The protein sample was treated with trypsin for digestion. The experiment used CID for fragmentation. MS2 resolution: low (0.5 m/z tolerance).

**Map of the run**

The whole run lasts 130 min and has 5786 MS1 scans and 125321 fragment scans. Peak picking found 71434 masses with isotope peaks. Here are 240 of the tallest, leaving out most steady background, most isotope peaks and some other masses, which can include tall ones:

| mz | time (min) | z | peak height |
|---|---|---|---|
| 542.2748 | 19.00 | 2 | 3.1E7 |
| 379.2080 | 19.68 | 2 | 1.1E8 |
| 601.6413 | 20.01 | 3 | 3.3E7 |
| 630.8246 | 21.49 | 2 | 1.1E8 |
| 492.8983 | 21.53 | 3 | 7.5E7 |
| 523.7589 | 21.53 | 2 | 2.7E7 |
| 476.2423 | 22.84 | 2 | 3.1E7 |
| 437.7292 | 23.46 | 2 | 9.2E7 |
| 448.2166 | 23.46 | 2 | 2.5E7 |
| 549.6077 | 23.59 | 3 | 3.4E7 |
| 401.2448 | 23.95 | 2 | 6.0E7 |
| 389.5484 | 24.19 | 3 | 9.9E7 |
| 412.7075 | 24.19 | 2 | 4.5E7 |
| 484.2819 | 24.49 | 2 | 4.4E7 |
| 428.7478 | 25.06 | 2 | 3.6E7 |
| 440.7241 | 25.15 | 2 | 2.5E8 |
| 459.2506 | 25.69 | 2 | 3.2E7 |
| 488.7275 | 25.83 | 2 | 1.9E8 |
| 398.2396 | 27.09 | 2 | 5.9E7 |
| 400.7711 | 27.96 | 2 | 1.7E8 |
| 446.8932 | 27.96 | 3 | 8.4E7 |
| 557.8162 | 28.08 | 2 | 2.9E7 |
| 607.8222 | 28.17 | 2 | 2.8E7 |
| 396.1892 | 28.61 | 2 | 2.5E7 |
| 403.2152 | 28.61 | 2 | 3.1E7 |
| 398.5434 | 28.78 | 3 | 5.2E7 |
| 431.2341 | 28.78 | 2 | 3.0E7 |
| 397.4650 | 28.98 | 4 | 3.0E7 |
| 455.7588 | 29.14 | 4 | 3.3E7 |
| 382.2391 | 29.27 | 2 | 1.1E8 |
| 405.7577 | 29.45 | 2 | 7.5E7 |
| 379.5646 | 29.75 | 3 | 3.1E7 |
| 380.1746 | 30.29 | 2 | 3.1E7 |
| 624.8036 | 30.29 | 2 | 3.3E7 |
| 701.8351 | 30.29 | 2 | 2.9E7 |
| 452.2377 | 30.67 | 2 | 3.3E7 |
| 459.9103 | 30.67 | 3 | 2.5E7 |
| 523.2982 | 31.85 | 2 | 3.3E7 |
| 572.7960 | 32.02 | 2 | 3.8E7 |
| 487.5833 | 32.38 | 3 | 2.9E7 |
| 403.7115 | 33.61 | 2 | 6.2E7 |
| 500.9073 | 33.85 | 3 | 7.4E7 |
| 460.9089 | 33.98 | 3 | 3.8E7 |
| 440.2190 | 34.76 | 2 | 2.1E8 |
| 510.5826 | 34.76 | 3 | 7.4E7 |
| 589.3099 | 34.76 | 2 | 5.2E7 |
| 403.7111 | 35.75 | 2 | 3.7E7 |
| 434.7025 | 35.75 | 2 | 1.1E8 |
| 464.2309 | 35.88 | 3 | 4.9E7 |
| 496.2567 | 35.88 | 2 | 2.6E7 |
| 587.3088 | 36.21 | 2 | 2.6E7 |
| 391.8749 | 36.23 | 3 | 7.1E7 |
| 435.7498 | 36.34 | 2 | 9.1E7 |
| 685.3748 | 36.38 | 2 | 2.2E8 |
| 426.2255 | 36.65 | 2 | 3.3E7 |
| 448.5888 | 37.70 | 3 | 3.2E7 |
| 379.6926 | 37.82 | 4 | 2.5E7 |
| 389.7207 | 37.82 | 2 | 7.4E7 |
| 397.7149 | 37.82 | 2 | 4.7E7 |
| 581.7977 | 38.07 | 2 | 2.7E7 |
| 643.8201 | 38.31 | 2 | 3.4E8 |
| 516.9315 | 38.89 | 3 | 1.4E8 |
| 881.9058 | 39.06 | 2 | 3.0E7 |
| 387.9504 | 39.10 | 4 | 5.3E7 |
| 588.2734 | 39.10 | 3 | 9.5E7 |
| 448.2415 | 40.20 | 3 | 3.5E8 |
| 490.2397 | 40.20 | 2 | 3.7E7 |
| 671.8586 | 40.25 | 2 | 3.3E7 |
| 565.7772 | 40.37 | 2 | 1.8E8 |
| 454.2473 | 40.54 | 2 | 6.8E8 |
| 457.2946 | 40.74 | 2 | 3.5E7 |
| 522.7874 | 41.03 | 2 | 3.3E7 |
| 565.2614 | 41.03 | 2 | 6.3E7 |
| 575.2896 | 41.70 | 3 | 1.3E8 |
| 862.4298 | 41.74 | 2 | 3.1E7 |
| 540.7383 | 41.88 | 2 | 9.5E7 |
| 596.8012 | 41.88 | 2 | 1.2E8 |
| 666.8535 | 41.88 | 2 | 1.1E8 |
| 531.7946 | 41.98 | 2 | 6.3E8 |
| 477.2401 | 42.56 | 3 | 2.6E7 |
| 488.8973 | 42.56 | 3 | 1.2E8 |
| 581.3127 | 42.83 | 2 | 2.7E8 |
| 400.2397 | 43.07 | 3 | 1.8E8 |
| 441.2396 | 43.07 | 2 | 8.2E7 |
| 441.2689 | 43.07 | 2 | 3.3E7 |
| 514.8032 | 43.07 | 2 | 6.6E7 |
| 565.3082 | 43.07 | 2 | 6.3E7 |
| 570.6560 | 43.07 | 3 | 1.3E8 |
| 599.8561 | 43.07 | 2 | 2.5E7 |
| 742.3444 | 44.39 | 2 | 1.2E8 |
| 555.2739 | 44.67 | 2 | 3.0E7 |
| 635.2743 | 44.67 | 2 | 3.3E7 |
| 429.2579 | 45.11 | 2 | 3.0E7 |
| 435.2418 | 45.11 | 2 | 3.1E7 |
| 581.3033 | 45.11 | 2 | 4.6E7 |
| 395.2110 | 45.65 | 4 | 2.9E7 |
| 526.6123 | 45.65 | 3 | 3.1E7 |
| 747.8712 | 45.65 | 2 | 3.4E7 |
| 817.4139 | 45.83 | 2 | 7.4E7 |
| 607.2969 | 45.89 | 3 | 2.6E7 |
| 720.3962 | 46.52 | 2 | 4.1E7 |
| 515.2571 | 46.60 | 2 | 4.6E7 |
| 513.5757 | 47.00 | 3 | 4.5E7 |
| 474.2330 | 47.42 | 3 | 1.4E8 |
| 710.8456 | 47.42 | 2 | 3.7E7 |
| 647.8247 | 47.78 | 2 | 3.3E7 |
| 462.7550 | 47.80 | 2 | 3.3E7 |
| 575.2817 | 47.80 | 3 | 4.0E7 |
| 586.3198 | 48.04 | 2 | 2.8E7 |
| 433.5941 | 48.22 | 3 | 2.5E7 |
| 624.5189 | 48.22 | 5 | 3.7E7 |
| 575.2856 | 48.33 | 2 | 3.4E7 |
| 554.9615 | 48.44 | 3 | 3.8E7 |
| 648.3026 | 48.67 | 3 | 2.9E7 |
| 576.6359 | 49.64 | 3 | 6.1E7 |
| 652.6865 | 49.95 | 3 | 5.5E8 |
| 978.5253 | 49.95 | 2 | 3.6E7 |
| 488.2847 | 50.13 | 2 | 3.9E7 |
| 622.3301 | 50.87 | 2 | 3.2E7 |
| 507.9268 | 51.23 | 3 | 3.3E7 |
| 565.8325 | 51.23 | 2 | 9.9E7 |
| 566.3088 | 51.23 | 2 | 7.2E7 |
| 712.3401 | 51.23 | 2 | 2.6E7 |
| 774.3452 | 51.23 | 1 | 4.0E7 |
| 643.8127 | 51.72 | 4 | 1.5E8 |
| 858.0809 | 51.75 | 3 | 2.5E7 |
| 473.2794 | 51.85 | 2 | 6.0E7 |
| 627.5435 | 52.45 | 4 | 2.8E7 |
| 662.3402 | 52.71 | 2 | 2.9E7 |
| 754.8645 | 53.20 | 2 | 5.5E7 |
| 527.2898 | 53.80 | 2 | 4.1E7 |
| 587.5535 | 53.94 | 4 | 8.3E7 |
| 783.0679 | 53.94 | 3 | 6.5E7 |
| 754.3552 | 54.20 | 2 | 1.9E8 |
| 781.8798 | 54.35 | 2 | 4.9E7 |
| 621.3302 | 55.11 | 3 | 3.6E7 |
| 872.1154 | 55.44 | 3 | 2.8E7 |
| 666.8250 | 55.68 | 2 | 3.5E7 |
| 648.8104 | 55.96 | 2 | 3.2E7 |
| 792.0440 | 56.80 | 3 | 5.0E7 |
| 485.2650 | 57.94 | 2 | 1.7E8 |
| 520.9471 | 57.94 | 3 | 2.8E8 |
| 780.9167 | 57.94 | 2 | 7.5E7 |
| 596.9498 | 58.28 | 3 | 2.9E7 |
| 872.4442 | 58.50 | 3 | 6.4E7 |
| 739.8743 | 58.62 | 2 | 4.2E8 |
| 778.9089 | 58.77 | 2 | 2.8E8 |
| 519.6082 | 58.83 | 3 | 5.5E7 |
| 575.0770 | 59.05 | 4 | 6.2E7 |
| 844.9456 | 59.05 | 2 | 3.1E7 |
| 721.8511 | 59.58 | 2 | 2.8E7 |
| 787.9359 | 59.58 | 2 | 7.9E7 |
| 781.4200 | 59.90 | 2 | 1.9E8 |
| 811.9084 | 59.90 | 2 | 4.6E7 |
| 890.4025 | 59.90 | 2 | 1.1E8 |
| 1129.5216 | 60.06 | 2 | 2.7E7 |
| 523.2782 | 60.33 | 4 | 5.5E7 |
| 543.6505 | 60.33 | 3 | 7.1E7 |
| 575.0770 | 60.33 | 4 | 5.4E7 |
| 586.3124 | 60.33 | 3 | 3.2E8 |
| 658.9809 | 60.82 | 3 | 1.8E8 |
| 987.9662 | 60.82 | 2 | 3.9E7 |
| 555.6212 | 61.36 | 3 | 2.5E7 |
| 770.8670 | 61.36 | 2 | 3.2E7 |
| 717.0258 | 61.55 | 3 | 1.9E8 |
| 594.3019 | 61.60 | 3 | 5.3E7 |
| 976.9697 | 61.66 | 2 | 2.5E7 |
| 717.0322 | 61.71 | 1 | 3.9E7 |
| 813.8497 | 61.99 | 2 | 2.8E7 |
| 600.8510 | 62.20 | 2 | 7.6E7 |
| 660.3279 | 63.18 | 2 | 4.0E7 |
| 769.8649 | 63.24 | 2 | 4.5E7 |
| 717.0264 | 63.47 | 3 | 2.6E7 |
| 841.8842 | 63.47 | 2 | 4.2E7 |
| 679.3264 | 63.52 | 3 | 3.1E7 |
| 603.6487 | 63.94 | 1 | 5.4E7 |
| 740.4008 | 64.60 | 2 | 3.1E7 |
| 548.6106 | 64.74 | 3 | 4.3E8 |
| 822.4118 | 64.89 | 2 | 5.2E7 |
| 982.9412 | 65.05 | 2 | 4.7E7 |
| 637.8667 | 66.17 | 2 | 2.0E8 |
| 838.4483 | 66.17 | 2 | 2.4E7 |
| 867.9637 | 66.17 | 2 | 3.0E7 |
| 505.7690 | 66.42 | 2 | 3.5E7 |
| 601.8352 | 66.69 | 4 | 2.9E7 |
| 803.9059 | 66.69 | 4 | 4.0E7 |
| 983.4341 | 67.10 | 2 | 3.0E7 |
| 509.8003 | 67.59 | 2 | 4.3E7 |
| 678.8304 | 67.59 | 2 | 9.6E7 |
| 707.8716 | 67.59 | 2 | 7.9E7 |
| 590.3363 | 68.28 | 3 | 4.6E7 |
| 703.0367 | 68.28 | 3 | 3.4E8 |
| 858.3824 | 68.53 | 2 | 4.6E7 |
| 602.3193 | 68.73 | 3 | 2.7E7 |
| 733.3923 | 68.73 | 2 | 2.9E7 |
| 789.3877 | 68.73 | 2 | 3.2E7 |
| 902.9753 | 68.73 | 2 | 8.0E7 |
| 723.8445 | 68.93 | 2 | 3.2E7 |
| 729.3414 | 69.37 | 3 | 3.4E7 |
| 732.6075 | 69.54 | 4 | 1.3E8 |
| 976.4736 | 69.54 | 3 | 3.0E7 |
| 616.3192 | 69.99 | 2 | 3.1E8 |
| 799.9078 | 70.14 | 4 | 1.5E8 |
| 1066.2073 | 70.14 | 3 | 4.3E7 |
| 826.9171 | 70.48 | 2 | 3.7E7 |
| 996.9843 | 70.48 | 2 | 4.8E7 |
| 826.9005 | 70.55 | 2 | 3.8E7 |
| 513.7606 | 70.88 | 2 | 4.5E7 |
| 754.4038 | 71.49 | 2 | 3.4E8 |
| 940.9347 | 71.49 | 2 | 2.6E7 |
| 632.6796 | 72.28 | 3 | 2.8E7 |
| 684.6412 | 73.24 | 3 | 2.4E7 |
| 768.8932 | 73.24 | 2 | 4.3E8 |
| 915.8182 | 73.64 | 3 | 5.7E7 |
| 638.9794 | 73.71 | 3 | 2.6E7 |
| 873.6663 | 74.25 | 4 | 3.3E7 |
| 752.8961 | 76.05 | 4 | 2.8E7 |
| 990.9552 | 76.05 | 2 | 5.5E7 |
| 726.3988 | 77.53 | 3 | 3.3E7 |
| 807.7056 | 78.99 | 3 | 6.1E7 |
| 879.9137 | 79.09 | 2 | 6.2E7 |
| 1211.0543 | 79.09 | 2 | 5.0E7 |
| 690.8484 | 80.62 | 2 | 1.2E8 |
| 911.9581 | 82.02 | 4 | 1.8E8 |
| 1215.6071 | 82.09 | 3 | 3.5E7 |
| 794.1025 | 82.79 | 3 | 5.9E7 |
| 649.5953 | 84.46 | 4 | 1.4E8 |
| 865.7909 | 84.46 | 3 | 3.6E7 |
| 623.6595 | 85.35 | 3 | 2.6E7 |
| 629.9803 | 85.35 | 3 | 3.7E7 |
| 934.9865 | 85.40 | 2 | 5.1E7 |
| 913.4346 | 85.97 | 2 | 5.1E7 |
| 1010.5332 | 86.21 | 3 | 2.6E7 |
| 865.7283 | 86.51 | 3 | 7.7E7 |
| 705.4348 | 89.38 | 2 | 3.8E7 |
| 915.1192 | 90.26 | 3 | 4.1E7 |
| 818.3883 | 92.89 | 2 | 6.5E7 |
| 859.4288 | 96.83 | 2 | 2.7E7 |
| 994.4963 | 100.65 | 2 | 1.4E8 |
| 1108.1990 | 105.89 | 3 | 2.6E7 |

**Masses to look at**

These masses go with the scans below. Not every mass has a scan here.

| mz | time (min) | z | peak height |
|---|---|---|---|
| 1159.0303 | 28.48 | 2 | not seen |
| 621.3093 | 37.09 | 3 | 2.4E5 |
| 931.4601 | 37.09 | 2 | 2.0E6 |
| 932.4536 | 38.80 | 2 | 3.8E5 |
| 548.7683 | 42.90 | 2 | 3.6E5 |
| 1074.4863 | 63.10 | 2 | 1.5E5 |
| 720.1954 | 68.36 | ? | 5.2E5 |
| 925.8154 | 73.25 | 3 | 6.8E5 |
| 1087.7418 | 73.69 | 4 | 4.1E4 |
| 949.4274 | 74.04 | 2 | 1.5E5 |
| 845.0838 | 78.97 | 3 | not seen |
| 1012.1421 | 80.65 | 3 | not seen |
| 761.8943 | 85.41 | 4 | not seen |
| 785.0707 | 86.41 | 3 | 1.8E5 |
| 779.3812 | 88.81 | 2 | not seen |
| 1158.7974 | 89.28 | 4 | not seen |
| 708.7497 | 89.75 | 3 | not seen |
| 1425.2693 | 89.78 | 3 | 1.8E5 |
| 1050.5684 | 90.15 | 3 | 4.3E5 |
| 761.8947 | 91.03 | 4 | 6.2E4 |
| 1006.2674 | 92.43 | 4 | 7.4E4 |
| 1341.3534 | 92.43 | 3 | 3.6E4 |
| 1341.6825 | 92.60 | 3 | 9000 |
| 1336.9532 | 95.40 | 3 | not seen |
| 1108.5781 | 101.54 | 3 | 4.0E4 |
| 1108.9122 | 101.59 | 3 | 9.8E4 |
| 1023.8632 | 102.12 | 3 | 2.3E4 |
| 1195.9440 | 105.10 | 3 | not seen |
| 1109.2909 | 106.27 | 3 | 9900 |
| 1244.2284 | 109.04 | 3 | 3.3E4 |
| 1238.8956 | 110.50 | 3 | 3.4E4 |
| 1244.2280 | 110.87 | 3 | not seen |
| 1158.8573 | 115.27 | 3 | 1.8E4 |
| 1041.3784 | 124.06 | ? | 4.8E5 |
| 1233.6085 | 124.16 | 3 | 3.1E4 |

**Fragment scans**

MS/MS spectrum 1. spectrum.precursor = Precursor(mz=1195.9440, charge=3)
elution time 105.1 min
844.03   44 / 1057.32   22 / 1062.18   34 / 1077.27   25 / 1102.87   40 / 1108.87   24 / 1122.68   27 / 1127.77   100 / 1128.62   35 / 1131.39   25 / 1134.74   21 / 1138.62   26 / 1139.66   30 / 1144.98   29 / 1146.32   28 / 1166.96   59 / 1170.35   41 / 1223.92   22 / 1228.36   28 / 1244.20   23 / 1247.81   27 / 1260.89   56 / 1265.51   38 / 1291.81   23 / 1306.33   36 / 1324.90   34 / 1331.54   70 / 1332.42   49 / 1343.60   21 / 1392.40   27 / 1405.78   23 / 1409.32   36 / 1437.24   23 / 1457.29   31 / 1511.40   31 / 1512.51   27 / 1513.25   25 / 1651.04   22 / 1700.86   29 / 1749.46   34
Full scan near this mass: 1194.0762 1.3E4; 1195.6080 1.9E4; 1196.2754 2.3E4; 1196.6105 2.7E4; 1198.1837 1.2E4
Interpreted peaks: none
Peptide candidates: none found

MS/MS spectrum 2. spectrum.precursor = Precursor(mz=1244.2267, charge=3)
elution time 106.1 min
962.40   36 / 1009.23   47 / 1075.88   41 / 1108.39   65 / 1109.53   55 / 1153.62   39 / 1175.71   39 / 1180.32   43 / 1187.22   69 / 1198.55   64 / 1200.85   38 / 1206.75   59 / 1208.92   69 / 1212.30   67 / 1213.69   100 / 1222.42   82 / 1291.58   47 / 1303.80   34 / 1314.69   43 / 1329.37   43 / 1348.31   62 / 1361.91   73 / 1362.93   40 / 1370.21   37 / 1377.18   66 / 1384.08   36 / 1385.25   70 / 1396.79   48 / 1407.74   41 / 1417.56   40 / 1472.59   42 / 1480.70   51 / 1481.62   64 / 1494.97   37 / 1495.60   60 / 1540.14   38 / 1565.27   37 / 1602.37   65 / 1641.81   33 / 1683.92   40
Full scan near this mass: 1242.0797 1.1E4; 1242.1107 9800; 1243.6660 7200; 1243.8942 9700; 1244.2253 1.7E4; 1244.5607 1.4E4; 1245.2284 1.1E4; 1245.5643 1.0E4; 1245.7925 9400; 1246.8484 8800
Interpreted peaks: none
Peptide candidates: unassigned

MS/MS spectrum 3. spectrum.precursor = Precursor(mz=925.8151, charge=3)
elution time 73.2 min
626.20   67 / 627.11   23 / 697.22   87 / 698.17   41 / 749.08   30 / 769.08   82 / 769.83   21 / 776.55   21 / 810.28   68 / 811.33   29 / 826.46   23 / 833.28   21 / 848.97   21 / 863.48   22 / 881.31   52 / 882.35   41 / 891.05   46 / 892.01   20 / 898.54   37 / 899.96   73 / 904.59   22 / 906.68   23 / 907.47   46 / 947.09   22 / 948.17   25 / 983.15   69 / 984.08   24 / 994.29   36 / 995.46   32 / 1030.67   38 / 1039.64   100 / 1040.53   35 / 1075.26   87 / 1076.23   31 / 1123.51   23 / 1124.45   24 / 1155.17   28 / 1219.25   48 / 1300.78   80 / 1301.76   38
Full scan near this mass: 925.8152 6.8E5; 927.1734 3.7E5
Interpreted peaks: 626.20 [y4] | 627.11 [y4 isotope] | 697.22 [y5] | 698.17 [y5 isotope] | 769.83 [b17 2+] | 810.28 [y6] | 811.33 [y6 isotope] | 826.46 [b18 2+] | 863.48 [b9] | 881.31 [y7] | 891.05 [b19 2+] | 983.15 [b21 2+] | 994.29 [y8] | 1039.64 [b22 2+] | 1075.26 [b23 2+] | 1123.51 [y9] | 1124.45 [y22-H2O 2+] | 1155.17 [b24 2+] | 1219.25 [b25 2+] | 1300.78 [b26 2+]
Peptide candidates:
  SPKPVVAAISGSC[Carbamidomethyl]LGGGLELAIAC[Carbamidomethyl]QYR selected as M+1 (probable)

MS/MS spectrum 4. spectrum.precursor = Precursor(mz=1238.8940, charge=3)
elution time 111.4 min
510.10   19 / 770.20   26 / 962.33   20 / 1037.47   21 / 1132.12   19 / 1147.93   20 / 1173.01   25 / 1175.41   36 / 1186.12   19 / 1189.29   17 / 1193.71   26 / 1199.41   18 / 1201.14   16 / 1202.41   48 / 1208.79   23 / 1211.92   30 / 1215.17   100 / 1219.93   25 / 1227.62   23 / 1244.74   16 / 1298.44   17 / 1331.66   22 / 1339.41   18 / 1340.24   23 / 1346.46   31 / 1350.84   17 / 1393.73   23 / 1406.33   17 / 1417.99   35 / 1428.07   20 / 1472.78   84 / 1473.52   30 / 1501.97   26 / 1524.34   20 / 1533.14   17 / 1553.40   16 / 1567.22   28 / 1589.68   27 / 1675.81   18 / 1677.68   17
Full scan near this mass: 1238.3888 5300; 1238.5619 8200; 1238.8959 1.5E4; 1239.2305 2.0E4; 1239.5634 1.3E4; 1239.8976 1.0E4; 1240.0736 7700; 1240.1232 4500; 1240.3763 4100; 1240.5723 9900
Interpreted peaks: 510.10 [y4] | 770.20 [y6] | 962.33 [b9] | 1175.41 [b23-H2O 2+] | 1346.46 [y11] | 1472.78 [b28 2+]
Peptide candidates:
  FMLN[Deamidated]GALTIGTMDGANVEMAEEAGEENFFIFGMR selected as M+1 (uncertain)
  FMLNGALTIGTMDGAN[Deamidated]VEMAEEAGEENFFIFGMR selected as M+1 (outside chance)

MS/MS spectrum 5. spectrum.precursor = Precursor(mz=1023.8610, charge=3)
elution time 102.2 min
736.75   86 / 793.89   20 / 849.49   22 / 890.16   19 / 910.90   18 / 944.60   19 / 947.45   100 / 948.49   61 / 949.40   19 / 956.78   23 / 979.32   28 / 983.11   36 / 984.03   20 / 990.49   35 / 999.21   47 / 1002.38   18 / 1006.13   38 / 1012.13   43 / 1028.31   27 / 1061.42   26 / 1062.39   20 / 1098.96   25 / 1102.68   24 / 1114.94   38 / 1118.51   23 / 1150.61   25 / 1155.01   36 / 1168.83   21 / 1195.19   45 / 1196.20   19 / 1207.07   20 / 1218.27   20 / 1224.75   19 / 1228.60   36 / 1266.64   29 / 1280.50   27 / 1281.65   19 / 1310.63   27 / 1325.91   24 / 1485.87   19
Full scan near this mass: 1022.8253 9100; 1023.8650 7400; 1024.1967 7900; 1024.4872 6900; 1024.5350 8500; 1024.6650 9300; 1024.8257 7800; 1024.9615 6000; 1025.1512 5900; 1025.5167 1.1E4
Interpreted peaks: 849.49 [y15 2+ or b15 2+] | 947.45 [y8] | 948.49 [y8 isotope] | 1012.13 [b18 2+] | 1061.42 [b19 2+]
Peptide candidates:
  VLLSIC[Carbamidomethyl]SLLC[Carbamidomethyl]DPNPDDPLVPDIAQIYK selected as M+1 (outside chance)

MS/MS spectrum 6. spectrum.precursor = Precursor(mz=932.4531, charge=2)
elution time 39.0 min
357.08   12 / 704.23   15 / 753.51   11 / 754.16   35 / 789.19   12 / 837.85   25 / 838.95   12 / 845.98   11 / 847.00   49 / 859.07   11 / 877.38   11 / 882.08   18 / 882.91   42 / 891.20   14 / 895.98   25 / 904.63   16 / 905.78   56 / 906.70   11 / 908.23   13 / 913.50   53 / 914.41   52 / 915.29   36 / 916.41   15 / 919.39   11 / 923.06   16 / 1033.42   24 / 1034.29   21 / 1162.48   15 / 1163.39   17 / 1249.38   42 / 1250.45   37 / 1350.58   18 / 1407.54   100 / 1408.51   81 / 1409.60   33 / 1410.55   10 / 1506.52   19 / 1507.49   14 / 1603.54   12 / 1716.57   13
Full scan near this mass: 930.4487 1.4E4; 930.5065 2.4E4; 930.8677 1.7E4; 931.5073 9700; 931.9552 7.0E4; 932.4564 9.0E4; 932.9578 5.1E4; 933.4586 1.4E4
Interpreted peaks: 357.08 [b4] | 704.23 [y6] | 754.16 [y14 2+] | 789.19 [y15 2+] | 837.85 [y16-H2O 2+] | 847.00 [y16 2+] | 919.39 [y8] | 923.06 [precursor-H2O 2+] | 1033.42 [y9] | 1162.48 [y10] | 1249.38 [y11] | 1250.45 [y11 isotope] | 1350.58 [y12] | 1407.54 [y13] | 1408.51 [y13 isotope] | 1506.52 [y14] | 1507.49 [y14 isotope] | 1603.54 [b16] | 1716.57 [b17]
Peptide candidates:
  AVN[Deamidated]AVGTSENSQESEVIK selected as M+1 (favoured)

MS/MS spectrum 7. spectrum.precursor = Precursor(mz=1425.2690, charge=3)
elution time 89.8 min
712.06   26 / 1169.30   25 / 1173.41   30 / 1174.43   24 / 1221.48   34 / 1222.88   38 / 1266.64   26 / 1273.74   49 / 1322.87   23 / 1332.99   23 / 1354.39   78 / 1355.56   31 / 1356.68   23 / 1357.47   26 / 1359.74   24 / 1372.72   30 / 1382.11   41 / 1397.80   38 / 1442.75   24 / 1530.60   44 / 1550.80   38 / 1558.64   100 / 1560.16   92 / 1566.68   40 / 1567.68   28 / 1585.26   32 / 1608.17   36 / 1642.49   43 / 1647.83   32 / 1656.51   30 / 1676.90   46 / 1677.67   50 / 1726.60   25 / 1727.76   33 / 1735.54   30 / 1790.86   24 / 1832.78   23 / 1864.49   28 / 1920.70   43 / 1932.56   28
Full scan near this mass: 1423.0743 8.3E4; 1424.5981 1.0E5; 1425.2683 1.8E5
Interpreted peaks: 712.06 [y6] | 1169.30 [y20 2+] | 1173.41 [y10] | 1174.43 [y10 isotope] | 1273.74 [y22 2+] | 1354.39 [y23 2+] | 1382.11 [y36 3+] | 1530.60 [y13] | 1550.80 [b27 2+] | 1566.68 [b14] | 1567.68 [b14 isotope] | 1585.26 [y27 2+] | 1608.17 [b28 2+] | 1642.49 [y28 2+] | 1726.60 [b15] | 1727.76 [b15 isotope] | 1790.86 [y31 2+] | 1864.49 [y32 2+] | 1920.70 [b33 2+]
Peptide candidates:
  EGVMEFLLANHPLDC[Carbamidomethyl]PIC[Carbamidomethyl]DQGGEC[Carbamidomethyl]DLQ[Deamidated]DQSMMFGSDR selected as M+1 (uncertain)
  EGVMEFLLAN[Deamidated]HPLDC[Carbamidomethyl]PIC[Carbamidomethyl]DQGGEC[Carbamidomethyl]DLQDQSMMFGSDR selected as M+1 (uncertain)

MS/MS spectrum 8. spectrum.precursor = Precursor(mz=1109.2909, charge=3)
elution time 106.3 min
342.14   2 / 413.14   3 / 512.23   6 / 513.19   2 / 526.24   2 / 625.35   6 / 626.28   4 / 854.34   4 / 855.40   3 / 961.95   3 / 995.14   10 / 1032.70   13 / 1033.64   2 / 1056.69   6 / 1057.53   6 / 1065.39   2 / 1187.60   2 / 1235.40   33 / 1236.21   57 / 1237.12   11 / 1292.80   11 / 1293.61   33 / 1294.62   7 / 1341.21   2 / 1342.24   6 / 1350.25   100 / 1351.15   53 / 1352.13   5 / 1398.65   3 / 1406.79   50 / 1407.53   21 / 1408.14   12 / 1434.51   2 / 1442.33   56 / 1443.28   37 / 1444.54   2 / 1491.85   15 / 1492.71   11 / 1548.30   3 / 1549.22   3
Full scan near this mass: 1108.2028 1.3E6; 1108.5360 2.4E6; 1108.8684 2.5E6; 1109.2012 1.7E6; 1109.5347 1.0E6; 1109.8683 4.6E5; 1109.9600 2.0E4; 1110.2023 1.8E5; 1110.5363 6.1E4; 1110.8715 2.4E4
Interpreted peaks: 1032.70 [b10-H2O] | 1235.40 [b21-H2O 2+] | 1293.61 [b22 2+] | 1341.21 [b23-H2O 2+] | 1350.25 [b23 2+] | 1406.79 [b24 2+]
Peptide candidates:
  ILVLGQIPN[Deamidated]TNIYRNVNDYREVILIPGVK selected as M+1 (uncertain)
  ILVLGQ[Deamidated]IPNTNIYRNVNDYREVILIPGVK selected as M+1 (outside chance)

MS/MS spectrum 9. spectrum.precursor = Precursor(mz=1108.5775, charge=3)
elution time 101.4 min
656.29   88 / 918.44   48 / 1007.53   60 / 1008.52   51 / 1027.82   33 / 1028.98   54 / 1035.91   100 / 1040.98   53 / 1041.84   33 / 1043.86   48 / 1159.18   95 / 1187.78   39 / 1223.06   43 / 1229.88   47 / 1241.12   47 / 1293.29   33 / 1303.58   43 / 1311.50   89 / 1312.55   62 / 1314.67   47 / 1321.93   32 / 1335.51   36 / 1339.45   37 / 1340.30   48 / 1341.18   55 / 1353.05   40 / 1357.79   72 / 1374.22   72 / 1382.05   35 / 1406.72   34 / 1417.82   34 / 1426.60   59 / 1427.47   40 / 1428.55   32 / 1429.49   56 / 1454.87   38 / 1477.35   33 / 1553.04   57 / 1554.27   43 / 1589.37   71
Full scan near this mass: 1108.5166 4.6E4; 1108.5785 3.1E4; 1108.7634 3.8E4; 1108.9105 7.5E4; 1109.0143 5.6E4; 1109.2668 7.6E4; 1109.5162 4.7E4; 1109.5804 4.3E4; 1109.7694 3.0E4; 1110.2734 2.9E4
Interpreted peaks: 1007.53 [y9] | 1159.18 [b25 2+] | 1335.51 [b15] | 1406.72 [b16 or y28 2+] | 1454.87 [y29 2+] | 1589.37 [b33 2+]
Peptide candidates:
  LGGGMPGLGQGPPTDAPAVDTAEQVYISSLALLK (uncertain)

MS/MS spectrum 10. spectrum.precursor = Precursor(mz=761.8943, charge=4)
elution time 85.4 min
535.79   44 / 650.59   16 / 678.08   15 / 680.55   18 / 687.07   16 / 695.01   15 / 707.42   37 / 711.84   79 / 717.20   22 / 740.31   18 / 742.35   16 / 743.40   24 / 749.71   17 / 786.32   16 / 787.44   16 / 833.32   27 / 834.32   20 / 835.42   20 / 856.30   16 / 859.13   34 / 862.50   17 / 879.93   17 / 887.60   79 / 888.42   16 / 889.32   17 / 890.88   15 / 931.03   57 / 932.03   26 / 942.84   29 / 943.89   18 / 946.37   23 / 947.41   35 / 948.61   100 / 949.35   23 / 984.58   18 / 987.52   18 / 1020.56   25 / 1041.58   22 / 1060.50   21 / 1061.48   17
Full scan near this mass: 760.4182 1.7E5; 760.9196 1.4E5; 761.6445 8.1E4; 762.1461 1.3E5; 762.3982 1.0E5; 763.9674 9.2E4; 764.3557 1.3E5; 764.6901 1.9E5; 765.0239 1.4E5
Interpreted peaks: 786.32 [y7] | 859.13 [y16 2+] | 887.60 [y17 2+] | 931.03 [y18 2+] | 987.52 [y19 2+]
Peptide candidates:
  TVPPAVTGVTFLSGGQSEEEASINLNAINK selected as M+1 (uncertain)

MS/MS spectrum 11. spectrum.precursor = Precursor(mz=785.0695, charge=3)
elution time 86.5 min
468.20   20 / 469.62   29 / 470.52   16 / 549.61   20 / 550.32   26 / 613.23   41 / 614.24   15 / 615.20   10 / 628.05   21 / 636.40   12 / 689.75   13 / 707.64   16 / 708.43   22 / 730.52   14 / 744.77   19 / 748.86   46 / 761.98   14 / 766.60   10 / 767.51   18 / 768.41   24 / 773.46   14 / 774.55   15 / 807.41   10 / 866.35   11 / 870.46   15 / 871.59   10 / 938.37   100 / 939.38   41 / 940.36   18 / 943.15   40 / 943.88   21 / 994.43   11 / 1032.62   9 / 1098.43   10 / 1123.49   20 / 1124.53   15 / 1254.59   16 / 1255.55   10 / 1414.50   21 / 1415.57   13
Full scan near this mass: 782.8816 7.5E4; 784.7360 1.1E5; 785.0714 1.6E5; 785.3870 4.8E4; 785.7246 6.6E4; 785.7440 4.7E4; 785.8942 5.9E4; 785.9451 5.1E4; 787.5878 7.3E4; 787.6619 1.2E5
Interpreted peaks: 468.20 [b5] | 469.62 [y8 2+] | 613.23 [y5] | 614.24 [y5 isotope] | 628.05 [b12 2+] | 707.64 [b13 2+] | 744.77 [y12 2+] | 870.46 [b16 2+] | 938.37 [y8] | 939.38 [y8 isotope] | 943.15 [y16 2+] | 994.43 [b10] | 1098.43 [y9] | 1123.49 [b11] | 1124.53 [b11 isotope] | 1254.59 [b12] | 1255.55 [b12 isotope] | 1414.50 [b13] | 1415.57 [b13 isotope]
Peptide candidates:
  AILGLPNSVEEMC[Carbamidomethyl]PDIPVLER selected as M+1 (probable)

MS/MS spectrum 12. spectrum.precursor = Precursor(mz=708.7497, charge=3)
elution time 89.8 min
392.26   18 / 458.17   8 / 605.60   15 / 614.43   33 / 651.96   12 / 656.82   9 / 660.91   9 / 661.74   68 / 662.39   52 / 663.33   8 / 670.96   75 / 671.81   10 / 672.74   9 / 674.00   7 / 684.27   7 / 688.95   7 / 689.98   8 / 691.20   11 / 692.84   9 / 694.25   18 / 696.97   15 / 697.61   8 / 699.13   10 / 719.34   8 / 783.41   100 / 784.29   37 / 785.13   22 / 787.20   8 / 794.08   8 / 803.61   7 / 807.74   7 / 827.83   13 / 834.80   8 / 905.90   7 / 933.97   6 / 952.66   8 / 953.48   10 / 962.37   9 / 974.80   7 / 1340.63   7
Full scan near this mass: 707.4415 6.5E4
Interpreted peaks: 392.26 [y7 2+] | 458.17 [y4] | 605.60 [b11-H2O 2+] | 614.43 [b11 2+] | 651.96 [y17 3+] | 661.74 [b12-H2O 2+] | 670.96 [b12 2+] | 719.34 [b13 2+] | 783.41 [y7] | 784.29 [y7 isotope] | 787.20 [b7] | 803.61 [y14 2+] | 1340.63 [b12]
Peptide candidates:
  GIFEALRPLETLPVEGLIR selected as M+1 (outside chance)

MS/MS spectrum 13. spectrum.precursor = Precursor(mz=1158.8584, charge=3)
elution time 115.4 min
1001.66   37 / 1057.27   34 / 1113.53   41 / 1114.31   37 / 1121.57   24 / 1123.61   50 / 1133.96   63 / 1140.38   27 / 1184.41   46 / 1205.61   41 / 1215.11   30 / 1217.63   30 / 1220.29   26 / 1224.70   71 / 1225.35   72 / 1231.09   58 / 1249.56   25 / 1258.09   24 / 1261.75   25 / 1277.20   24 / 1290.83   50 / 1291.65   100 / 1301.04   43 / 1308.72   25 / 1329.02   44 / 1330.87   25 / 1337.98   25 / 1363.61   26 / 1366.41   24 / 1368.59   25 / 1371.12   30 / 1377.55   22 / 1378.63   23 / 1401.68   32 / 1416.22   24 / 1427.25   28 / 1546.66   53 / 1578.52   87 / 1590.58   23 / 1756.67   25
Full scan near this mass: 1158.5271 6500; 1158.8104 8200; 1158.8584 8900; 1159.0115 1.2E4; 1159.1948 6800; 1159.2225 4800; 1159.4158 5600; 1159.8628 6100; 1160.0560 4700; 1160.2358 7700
Interpreted peaks: none
Peptide candidates: none found

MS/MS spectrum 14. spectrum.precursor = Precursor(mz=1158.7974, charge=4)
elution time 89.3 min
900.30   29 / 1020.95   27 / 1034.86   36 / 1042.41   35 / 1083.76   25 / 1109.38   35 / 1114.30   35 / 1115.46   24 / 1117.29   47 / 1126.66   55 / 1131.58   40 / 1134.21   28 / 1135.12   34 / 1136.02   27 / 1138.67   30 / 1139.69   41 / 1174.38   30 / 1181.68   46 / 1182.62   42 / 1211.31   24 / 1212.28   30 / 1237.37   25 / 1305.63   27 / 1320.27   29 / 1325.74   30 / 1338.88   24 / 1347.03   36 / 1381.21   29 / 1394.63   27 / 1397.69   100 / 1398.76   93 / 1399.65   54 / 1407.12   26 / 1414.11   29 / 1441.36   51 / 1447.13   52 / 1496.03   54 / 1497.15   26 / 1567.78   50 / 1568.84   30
Interpreted peaks: none
Peptide candidates: unknown

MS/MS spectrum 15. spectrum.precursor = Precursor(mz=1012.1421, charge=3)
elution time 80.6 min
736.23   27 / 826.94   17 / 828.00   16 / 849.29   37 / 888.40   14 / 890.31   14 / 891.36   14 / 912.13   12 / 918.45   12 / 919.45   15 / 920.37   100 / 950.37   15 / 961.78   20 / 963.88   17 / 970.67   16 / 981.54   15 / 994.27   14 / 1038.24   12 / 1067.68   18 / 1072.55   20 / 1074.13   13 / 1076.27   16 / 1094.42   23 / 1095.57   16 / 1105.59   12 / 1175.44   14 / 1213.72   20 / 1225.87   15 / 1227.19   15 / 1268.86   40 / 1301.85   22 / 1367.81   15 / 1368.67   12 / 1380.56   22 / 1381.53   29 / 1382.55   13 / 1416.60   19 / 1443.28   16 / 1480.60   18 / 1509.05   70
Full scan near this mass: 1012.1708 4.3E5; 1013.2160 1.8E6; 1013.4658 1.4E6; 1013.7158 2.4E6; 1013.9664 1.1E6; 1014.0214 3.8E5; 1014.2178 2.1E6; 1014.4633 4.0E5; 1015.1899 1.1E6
Interpreted peaks: 888.40 [b7-H2O] | 890.31 [y7] | 970.67 [b16 2+] | 1072.55 [b18 2+] | 1094.42 [y9] | 1095.57 [y9 isotope] | 1367.81 [y23 2+]
Peptide candidates:
  LWYTVDKAPDAWDYSQGFVNEEMIR selected as M+1 (outside chance)
  LWYTVDKAPDAWDYSQGFVN[Deamidated]EEMIR (outside chance)

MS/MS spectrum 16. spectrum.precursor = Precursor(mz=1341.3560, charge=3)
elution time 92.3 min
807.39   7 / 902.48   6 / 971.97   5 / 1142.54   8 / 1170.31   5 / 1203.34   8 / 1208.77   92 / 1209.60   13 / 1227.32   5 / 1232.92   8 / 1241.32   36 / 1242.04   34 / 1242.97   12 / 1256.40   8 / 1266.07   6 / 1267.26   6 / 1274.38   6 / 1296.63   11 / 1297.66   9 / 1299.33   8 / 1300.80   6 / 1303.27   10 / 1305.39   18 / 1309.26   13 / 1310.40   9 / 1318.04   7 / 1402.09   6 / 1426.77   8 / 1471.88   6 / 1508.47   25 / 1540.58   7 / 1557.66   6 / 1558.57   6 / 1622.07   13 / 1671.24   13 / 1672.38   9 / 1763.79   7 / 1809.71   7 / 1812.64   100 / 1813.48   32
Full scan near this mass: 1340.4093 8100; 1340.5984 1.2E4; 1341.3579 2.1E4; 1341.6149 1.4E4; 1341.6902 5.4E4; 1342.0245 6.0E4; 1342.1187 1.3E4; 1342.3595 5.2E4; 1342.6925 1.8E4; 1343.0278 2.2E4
Interpreted peaks: 807.39 [y15 2+] | 902.48 [y9] | 971.97 [y18 2+] | 1142.54 [a11] | 1208.77 [y33 3+] | 1232.92 [y23-H2O 2+] | 1241.32 [y23 2+] | 1296.63 [y24-H2O 2+] | 1305.39 [y24 2+] | 1426.77 [y26 2+] | 1508.47 [y27 2+] | 1557.66 [y28 2+] | 1622.07 [y29 2+] | 1671.24 [y30 2+] | 1763.79 [y32 2+] | 1812.64 [y33 2+]
Peptide candidates:
  AIDVPGQVQVYELQPSNLEAEQPLQEIMGAVVADKDK (probable)

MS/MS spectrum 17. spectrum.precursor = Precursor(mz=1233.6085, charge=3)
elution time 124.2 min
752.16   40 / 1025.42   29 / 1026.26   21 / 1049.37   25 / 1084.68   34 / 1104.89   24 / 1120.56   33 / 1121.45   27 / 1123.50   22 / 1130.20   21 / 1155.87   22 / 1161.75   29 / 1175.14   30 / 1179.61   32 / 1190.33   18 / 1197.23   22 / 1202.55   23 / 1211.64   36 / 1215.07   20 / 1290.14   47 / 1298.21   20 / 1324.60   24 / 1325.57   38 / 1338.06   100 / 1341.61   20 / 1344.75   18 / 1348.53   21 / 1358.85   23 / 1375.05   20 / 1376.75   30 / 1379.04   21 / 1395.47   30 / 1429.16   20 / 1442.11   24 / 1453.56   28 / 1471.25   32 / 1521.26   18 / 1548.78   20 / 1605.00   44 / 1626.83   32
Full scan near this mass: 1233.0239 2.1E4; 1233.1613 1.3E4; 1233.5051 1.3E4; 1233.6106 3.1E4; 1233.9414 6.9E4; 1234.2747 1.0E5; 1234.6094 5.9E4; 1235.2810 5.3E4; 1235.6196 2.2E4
Interpreted peaks: 752.16 [y6] | 1025.42 [y8] | 1026.26 [y8 isotope] | 1049.37 [b9] | 1120.56 [b10] | 1121.45 [b10 isotope] | 1123.50 [y18 2+] | 1290.14 [y21 2+] | 1324.60 [b12] | 1325.57 [y22 2+] | 1338.06 [b23 2+] | 1395.47 [y11] | 1453.56 [b13] | 1605.00 [b27 2+]
Peptide candidates:
  QYFIGVLDIAGFEIFDFNTLEQLC[Carbamidomethyl]INFTNEK (uncertain)

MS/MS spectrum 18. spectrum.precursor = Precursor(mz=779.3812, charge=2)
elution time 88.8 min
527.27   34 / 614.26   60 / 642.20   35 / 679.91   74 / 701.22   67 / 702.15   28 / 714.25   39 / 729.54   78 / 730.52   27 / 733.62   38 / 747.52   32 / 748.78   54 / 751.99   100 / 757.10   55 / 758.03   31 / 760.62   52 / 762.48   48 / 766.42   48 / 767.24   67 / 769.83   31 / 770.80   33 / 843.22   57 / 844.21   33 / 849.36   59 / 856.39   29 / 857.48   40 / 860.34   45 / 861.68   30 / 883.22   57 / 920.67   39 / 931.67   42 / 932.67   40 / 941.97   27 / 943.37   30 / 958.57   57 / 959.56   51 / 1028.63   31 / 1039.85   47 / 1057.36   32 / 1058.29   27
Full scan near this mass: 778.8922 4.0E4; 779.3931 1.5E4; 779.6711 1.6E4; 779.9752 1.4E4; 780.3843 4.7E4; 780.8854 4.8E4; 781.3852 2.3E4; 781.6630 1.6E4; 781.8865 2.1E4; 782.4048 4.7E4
Interpreted peaks: none
Peptide candidates: not identified

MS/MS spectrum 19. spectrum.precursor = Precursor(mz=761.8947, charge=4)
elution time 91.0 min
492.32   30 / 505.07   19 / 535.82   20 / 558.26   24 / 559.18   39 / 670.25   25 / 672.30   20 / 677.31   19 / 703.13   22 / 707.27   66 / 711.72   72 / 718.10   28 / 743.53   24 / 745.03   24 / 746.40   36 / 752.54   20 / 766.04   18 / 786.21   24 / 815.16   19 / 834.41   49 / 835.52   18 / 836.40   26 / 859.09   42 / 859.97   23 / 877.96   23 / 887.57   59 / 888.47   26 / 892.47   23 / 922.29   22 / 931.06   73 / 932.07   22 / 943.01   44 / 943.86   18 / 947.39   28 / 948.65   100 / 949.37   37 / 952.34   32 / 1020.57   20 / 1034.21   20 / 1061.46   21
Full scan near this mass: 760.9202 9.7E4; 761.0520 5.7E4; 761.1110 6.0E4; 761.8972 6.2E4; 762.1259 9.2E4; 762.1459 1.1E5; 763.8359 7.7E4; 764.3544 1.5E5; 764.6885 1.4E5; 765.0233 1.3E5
Interpreted peaks: 559.18 [y5] | 672.30 [y6] | 859.09 [y16 2+] | 887.57 [y17 2+] | 931.06 [y18 2+] | 1020.57 [b21-H2O 2+] | 1061.46 [y20 2+]
Peptide candidates:
  TVPPAVTGVTFLSGGQSEEEASINLNAINK selected as M+1 (favoured)

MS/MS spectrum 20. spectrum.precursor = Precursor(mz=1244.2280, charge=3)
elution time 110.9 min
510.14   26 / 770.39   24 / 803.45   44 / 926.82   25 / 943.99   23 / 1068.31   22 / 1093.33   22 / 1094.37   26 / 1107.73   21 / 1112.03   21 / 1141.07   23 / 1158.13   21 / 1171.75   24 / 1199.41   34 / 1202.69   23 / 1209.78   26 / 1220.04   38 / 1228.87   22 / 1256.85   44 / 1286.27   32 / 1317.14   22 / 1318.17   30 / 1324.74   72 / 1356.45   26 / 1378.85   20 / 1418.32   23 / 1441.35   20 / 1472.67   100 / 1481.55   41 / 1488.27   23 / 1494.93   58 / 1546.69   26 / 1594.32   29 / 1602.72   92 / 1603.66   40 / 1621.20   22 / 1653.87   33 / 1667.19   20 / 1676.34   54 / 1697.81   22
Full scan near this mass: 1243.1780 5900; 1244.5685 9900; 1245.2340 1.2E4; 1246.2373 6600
Interpreted peaks: 510.14 [y4] | 770.39 [y6] | 1356.45 [y24 2+] | 1441.35 [y26 2+] | 1494.93 [b15] | 1546.69 [y13]
Peptide candidates:
  FMLN[Deamidated]GALTIGTMDGANVEM[Oxidation]AEEAGEENFFIFGMR selected as M+1 (outside chance)
  FMLNGALTIGTMDGAN[Deamidated]VEM[Oxidation]AEEAGEENFFIFGMR selected as M+1 (outside chance)
  FMLN[Deamidated]GALTIGTM[Oxidation]DGAN[Deamidated]VEMAEEAGEENFFIFGMR (outside chance)
  FMLN[Deamidated]GALTIGTMDGAN[Deamidated]VEM[Oxidation]AEEAGEENFFIFGMR (outside chance)

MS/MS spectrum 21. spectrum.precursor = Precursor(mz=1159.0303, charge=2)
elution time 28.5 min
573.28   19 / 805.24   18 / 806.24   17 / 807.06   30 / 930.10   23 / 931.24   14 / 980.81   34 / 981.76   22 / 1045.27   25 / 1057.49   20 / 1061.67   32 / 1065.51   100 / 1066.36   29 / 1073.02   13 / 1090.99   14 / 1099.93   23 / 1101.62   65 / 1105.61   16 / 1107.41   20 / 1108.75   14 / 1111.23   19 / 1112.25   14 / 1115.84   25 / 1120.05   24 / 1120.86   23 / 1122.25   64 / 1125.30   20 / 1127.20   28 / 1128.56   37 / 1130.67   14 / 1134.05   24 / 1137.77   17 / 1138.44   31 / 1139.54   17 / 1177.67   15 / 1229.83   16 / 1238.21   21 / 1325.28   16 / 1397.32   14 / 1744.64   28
Interpreted peaks: 807.06 [y14-H2O 2+] | 1061.67 [y9] | 1101.62 [y20 2+]
Peptide candidates:
  NAKGAEDYPDPPLPHSYSSDR selected as M+1 (outside chance)
  LGELC[Carbamidomethyl]SEPPEHSESTSGSKER selected as M+1 (outside chance)

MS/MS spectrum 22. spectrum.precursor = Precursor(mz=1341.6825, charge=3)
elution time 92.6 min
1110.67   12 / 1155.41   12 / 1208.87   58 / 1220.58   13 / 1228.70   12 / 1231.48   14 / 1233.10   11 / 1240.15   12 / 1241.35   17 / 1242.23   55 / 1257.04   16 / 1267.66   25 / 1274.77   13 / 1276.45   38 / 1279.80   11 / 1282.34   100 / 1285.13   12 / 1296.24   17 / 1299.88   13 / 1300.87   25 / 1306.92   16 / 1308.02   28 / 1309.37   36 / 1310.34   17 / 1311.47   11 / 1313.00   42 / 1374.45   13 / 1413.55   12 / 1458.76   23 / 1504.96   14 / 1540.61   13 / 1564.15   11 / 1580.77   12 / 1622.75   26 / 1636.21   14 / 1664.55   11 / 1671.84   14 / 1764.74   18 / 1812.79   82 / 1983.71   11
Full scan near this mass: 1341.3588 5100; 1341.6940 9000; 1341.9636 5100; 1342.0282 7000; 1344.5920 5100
Interpreted peaks: 1208.87 [y33 3+] | 1242.23 [y23 2+ or y34 3+] | 1540.61 [b14] | 1580.77 [b29-H2O 2+] | 1622.75 [y29 2+] | 1671.84 [y30 2+] | 1764.74 [y32 2+] | 1812.79 [y33 2+]
Peptide candidates:
  AIDVPGQVQVYELQPSN[Deamidated]LEAEQPLQEIMGAVVADKDK (outside chance)
  AIDVPGQVQVYELQPSNLEAEQPLQ[Deamidated]EIMGAVVADKDK (outside chance)
  AIDVPGQVQVYELQPSNLEAEQ[Deamidated]PLQEIMGAVVADKDK (outside chance)

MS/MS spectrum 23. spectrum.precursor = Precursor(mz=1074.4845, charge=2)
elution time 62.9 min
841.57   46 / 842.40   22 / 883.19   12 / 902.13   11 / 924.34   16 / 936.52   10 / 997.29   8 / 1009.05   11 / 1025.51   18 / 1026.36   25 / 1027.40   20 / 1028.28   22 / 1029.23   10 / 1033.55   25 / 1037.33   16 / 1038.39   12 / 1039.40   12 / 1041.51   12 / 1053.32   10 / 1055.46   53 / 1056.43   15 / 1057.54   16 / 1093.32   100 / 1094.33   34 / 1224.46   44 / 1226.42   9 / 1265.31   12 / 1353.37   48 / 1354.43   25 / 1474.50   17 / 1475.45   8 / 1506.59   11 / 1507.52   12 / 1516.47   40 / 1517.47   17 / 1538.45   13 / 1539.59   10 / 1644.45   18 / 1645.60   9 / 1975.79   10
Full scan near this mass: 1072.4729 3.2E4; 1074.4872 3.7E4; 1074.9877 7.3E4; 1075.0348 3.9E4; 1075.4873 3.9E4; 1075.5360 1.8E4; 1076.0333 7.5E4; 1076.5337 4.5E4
Interpreted peaks: 883.19 [y8] | 924.34 [b7] | 936.52 [y16 2+] | 1037.33 [b8-H2O] | 1055.46 [b8] | 1056.43 [b8 isotope] | 1093.32 [y10] | 1094.33 [y10 isotope] | 1224.46 [y11] | 1265.31 [b10] | 1353.37 [y12] | 1354.43 [y12 isotope] | 1516.47 [y13] | 1517.47 [y13 isotope] | 1644.45 [y14] | 1645.60 [y14 isotope]
Peptide candidates:
  LYQVQYEMPLCDQDSTSK (probable)

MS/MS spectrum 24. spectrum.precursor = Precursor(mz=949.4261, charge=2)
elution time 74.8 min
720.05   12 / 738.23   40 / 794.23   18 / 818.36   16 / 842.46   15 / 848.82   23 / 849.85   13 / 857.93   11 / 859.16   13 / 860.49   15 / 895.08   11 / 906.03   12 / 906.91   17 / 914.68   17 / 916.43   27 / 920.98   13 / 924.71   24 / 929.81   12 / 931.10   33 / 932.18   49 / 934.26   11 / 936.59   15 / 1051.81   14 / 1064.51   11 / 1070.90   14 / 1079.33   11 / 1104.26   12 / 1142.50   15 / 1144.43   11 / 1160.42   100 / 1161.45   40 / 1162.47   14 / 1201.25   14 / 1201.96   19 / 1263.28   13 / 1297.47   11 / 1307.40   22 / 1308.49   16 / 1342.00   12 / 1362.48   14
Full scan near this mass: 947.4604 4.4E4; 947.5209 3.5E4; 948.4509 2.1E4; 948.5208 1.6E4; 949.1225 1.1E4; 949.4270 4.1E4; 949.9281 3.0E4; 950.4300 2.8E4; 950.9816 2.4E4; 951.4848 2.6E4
Interpreted peaks: 720.05 [b6-H2O] | 738.23 [b6] | 818.36 [y15 2+ or b7-NH3] | 932.18 [b8] | 1160.42 [y11] | 1161.45 [y11 isotope] | 1307.40 [y12] | 1308.49 [y12 isotope]
Peptide candidates:
  N[Deamidated]M[Oxidation]WAAFPPDVGGNVDYK (uncertain)
  NM[Oxidation]WAAFPPDVGGN[Deamidated]VDYK (outside chance)

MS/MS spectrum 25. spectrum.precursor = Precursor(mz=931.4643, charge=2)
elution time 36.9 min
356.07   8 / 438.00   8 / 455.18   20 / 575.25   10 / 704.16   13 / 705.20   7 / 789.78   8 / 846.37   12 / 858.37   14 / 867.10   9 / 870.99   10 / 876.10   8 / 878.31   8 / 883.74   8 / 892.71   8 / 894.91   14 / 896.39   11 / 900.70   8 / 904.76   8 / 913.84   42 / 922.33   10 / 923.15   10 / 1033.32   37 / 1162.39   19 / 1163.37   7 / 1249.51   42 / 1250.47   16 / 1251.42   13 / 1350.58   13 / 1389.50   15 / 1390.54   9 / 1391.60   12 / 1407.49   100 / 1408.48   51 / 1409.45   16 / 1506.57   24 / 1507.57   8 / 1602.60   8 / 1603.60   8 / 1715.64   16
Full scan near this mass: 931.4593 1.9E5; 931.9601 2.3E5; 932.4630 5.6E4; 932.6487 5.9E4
Interpreted peaks: 356.07 [b4] | 438.00 [b5-NH3] | 455.18 [b5] | 575.25 [y5] | 704.16 [y6] | 705.20 [y6 isotope] | 789.78 [y15 2+] | 846.37 [y16 2+] | 896.39 [y17 2+] | 922.33 [precursor-H2O 2+] | 1033.32 [y9] | 1162.39 [y10] | 1163.37 [y10 isotope] | 1249.51 [y11] | 1250.47 [y11 isotope] | 1350.58 [y12] | 1389.50 [y13-H2O] | 1390.54 [y13-H2O isotope] | 1407.49 [y13] | 1408.48 [y13 isotope] | 1506.57 [y14] | 1507.57 [y14 isotope] | 1602.60 [b16] | 1603.60 [b16 isotope] | 1715.64 [b17]
Peptide candidates:
  AVNAVGTSENSQESEVIK (secure)

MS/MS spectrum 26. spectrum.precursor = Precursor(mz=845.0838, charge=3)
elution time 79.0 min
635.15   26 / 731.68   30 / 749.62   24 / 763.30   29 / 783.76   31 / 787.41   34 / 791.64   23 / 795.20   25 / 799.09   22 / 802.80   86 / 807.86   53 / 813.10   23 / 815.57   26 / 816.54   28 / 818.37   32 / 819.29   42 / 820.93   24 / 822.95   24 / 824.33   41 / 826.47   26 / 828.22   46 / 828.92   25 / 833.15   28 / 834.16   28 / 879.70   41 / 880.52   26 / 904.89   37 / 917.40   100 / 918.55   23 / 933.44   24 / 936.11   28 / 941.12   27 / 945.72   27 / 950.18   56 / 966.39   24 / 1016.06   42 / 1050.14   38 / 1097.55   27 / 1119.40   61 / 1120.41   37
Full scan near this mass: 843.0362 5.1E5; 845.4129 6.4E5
Interpreted peaks: 635.15 [b5] | 731.68 [b13 2+] | 749.62 [y20 3+ or y6] | 783.76 [y14 2+] | 950.18 [y17 2+] | 1016.06 [b18 2+] | 1050.14 [y19 2+]
Peptide candidates:
  [Acetyl]-MNFTVGFKPLLGDAHNMDNLEK (probable)

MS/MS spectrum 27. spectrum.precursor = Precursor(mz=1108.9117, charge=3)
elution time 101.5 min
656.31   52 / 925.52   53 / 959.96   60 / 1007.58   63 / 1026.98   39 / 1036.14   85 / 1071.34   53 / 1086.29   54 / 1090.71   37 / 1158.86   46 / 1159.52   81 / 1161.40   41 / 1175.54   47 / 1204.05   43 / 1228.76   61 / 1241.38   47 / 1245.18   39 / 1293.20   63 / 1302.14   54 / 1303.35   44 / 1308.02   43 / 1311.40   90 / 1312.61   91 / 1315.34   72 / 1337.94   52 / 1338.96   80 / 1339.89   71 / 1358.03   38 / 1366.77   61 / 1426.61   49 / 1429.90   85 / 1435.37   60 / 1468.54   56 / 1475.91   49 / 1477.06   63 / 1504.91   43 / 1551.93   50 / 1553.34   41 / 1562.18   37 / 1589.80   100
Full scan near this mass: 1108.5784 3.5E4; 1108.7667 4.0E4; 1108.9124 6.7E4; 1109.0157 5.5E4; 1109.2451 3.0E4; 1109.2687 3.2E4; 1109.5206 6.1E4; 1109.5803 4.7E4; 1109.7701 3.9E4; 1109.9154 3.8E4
Interpreted peaks: 925.52 [b11] | 959.96 [y18 2+] | 1007.58 [y9] | 1159.52 [b25 2+] | 1228.76 [y24 2+] | 1589.80 [b33 2+]
Peptide candidates:
  LGGGMPGLGQGPPTDAPAVDTAEQVYISSLALLK selected as M+1 (uncertain)
  LGGGMPGLGQGPPTDAPAVDTAEQ[Deamidated]VYISSLALLK (outside chance)

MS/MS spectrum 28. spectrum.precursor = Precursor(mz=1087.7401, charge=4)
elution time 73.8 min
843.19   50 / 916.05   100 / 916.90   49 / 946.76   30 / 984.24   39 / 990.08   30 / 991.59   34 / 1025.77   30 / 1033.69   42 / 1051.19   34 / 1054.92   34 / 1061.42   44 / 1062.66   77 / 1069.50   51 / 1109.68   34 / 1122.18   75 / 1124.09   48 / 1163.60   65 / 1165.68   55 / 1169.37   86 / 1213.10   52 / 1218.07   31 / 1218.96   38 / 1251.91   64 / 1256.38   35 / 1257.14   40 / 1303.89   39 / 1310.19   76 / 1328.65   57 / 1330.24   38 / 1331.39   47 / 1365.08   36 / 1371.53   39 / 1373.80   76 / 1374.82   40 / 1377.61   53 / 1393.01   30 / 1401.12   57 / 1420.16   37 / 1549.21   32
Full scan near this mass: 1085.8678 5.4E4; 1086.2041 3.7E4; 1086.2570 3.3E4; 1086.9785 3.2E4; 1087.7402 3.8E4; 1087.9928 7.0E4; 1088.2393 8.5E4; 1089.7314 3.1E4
Interpreted peaks: none
Peptide candidates: unidentified

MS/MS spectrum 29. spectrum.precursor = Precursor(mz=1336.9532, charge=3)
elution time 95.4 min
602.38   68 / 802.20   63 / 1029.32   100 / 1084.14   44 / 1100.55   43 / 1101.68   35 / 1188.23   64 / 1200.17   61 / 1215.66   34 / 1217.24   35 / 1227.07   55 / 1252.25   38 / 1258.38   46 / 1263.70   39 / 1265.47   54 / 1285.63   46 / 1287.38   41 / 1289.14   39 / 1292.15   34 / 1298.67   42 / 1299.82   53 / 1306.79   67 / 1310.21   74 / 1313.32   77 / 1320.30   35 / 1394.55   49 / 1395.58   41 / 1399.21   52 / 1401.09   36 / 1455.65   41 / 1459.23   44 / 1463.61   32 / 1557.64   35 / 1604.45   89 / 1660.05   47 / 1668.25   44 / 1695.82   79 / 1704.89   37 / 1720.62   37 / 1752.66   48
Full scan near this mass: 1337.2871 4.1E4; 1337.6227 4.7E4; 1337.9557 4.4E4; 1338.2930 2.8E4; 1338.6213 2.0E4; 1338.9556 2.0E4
Interpreted peaks: 602.38 [y5] | 802.20 [y7] | 1029.32 [y9] | 1100.55 [y10] | 1101.68 [y10 isotope] | 1263.70 [y11] | 1394.55 [y12] | 1395.58 [y12 isotope] | 1557.64 [y13] | 1604.45 [b26 2+] | 1720.62 [y14]
Peptide candidates:
  SPKPEEWTMENNPSYTYYAYYMYANITVLNSLR (probable)

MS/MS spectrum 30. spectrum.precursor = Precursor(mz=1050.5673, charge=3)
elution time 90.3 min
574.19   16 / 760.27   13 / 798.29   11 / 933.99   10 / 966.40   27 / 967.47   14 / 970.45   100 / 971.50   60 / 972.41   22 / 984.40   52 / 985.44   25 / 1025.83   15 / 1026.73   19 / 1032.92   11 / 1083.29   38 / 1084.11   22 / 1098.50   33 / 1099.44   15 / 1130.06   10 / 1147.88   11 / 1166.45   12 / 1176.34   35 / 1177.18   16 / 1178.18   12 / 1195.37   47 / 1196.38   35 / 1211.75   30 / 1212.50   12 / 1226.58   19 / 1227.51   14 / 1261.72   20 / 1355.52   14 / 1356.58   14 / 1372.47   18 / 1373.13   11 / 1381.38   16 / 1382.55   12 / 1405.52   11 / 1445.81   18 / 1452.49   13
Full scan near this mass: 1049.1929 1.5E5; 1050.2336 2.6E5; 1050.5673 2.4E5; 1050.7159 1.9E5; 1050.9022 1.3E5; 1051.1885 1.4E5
Interpreted peaks: 574.19 [y4] | 760.27 [y6] | 798.29 [b8] | 966.40 [b10-H2O] | 967.47 [b10-H2O isotope] | 970.45 [y8] | 971.50 [y8 isotope] | 984.40 [b10] | 985.44 [b10 isotope] | 1083.29 [y20 2+] | 1098.50 [y9] | 1099.44 [y9 isotope] | 1147.88 [y21 2+] | 1176.34 [y22 2+] | 1195.37 [b24 2+] | 1211.75 [y23 2+] | 1226.58 [y11] | 1227.51 [y11 isotope] | 1355.52 [y12] | 1356.58 [y12 isotope]
Peptide candidates:
  LNSLTVVAGEPAELQASIEGAQPISVQWLK selected as M+1 (favoured)
  LNSLTVVAGEPAELQ[Deamidated]ASIEGAQPISVQWLK (outside chance)

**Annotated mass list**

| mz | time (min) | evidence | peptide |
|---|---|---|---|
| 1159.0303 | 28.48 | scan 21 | NAKGAEDYPDPPLPHSYSSDR selected as M+1 (only a guess) |
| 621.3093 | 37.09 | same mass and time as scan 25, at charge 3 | AVNAVGTSENSQESEVIK |
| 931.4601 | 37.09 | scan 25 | AVNAVGTSENSQESEVIK |
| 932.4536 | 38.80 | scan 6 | AVN[Deamidated]AVGTSENSQESEVIK selected as M+1 (uncertain) |
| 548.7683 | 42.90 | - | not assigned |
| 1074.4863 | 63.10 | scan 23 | LYQVQYEMPLCDQDSTSK |
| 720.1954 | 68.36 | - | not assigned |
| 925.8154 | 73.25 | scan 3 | SPKPVVAAISGSC[Carbamidomethyl]LGGGLELAIAC[Carbamidomethyl]QYR selected as M+1 |
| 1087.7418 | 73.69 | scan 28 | not assigned |
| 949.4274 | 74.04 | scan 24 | N[Deamidated]M[Oxidation]WAAFPPDVGGNVDYK (only a guess) |
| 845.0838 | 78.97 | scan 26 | [Acetyl]-MNFTVGFKPLLGDAHNMDNLEK |
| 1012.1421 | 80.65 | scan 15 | LWYTVDKAPDAWDYSQGFVNEEMIR selected as M+1 (only a guess) |
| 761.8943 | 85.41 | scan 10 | TVPPAVTGVTFLSGGQSEEEASINLNAINK selected as M+1 (uncertain) |
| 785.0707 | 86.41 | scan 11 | AILGLPNSVEEMC[Carbamidomethyl]PDIPVLER selected as M+1 |
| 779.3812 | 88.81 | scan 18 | not assigned |
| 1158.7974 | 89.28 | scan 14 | not assigned |
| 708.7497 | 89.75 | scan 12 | GIFEALRPLETLPVEGLIR selected as M+1 (only a guess) |
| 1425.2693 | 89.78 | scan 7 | EGVMEFLLANHPLDC[Carbamidomethyl]PIC[Carbamidomethyl]DQGGEC[Carbamidomethyl]DLQ[Deamidated]DQSMMFGSDR selected as M+1 (uncertain) |
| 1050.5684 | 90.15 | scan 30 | LNSLTVVAGEPAELQASIEGAQPISVQWLK selected as M+1 (uncertain) |
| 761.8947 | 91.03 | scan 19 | TVPPAVTGVTFLSGGQSEEEASINLNAINK selected as M+1 (uncertain) |
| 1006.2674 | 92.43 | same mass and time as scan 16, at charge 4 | AIDVPGQVQVYELQPSNLEAEQPLQEIMGAVVADKDK |
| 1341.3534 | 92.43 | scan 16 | AIDVPGQVQVYELQPSNLEAEQPLQEIMGAVVADKDK |
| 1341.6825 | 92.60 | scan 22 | AIDVPGQVQVYELQPSN[Deamidated]LEAEQPLQEIMGAVVADKDK (only a guess) |
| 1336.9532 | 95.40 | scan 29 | SPKPEEWTMENNPSYTYYAYYMYANITVLNSLR |
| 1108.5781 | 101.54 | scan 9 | LGGGMPGLGQGPPTDAPAVDTAEQVYISSLALLK (uncertain) |
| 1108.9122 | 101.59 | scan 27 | LGGGMPGLGQGPPTDAPAVDTAEQVYISSLALLK selected as M+1 (only a guess) |
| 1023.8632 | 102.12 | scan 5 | VLLSIC[Carbamidomethyl]SLLC[Carbamidomethyl]DPNPDDPLVPDIAQIYK selected as M+1 (only a guess) |
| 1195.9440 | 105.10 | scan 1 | not assigned |
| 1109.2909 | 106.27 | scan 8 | ILVLGQIPN[Deamidated]TNIYRNVNDYREVILIPGVK selected as M+1 (only a guess) |
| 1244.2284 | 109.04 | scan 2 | not assigned |
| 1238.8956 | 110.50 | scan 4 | FMLN[Deamidated]GALTIGTMDGANVEMAEEAGEENFFIFGMR selected as M+1 (only a guess) |
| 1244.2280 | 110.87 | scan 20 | FMLN[Deamidated]GALTIGTMDGANVEM[Oxidation]AEEAGEENFFIFGMR selected as M+1 (only a guess) |
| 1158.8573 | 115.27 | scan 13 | not assigned |
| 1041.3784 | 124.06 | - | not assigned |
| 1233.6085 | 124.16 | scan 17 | QYFIGVLDIAGFEIFDFNTLEQLC[Carbamidomethyl]INFTNEK (uncertain) |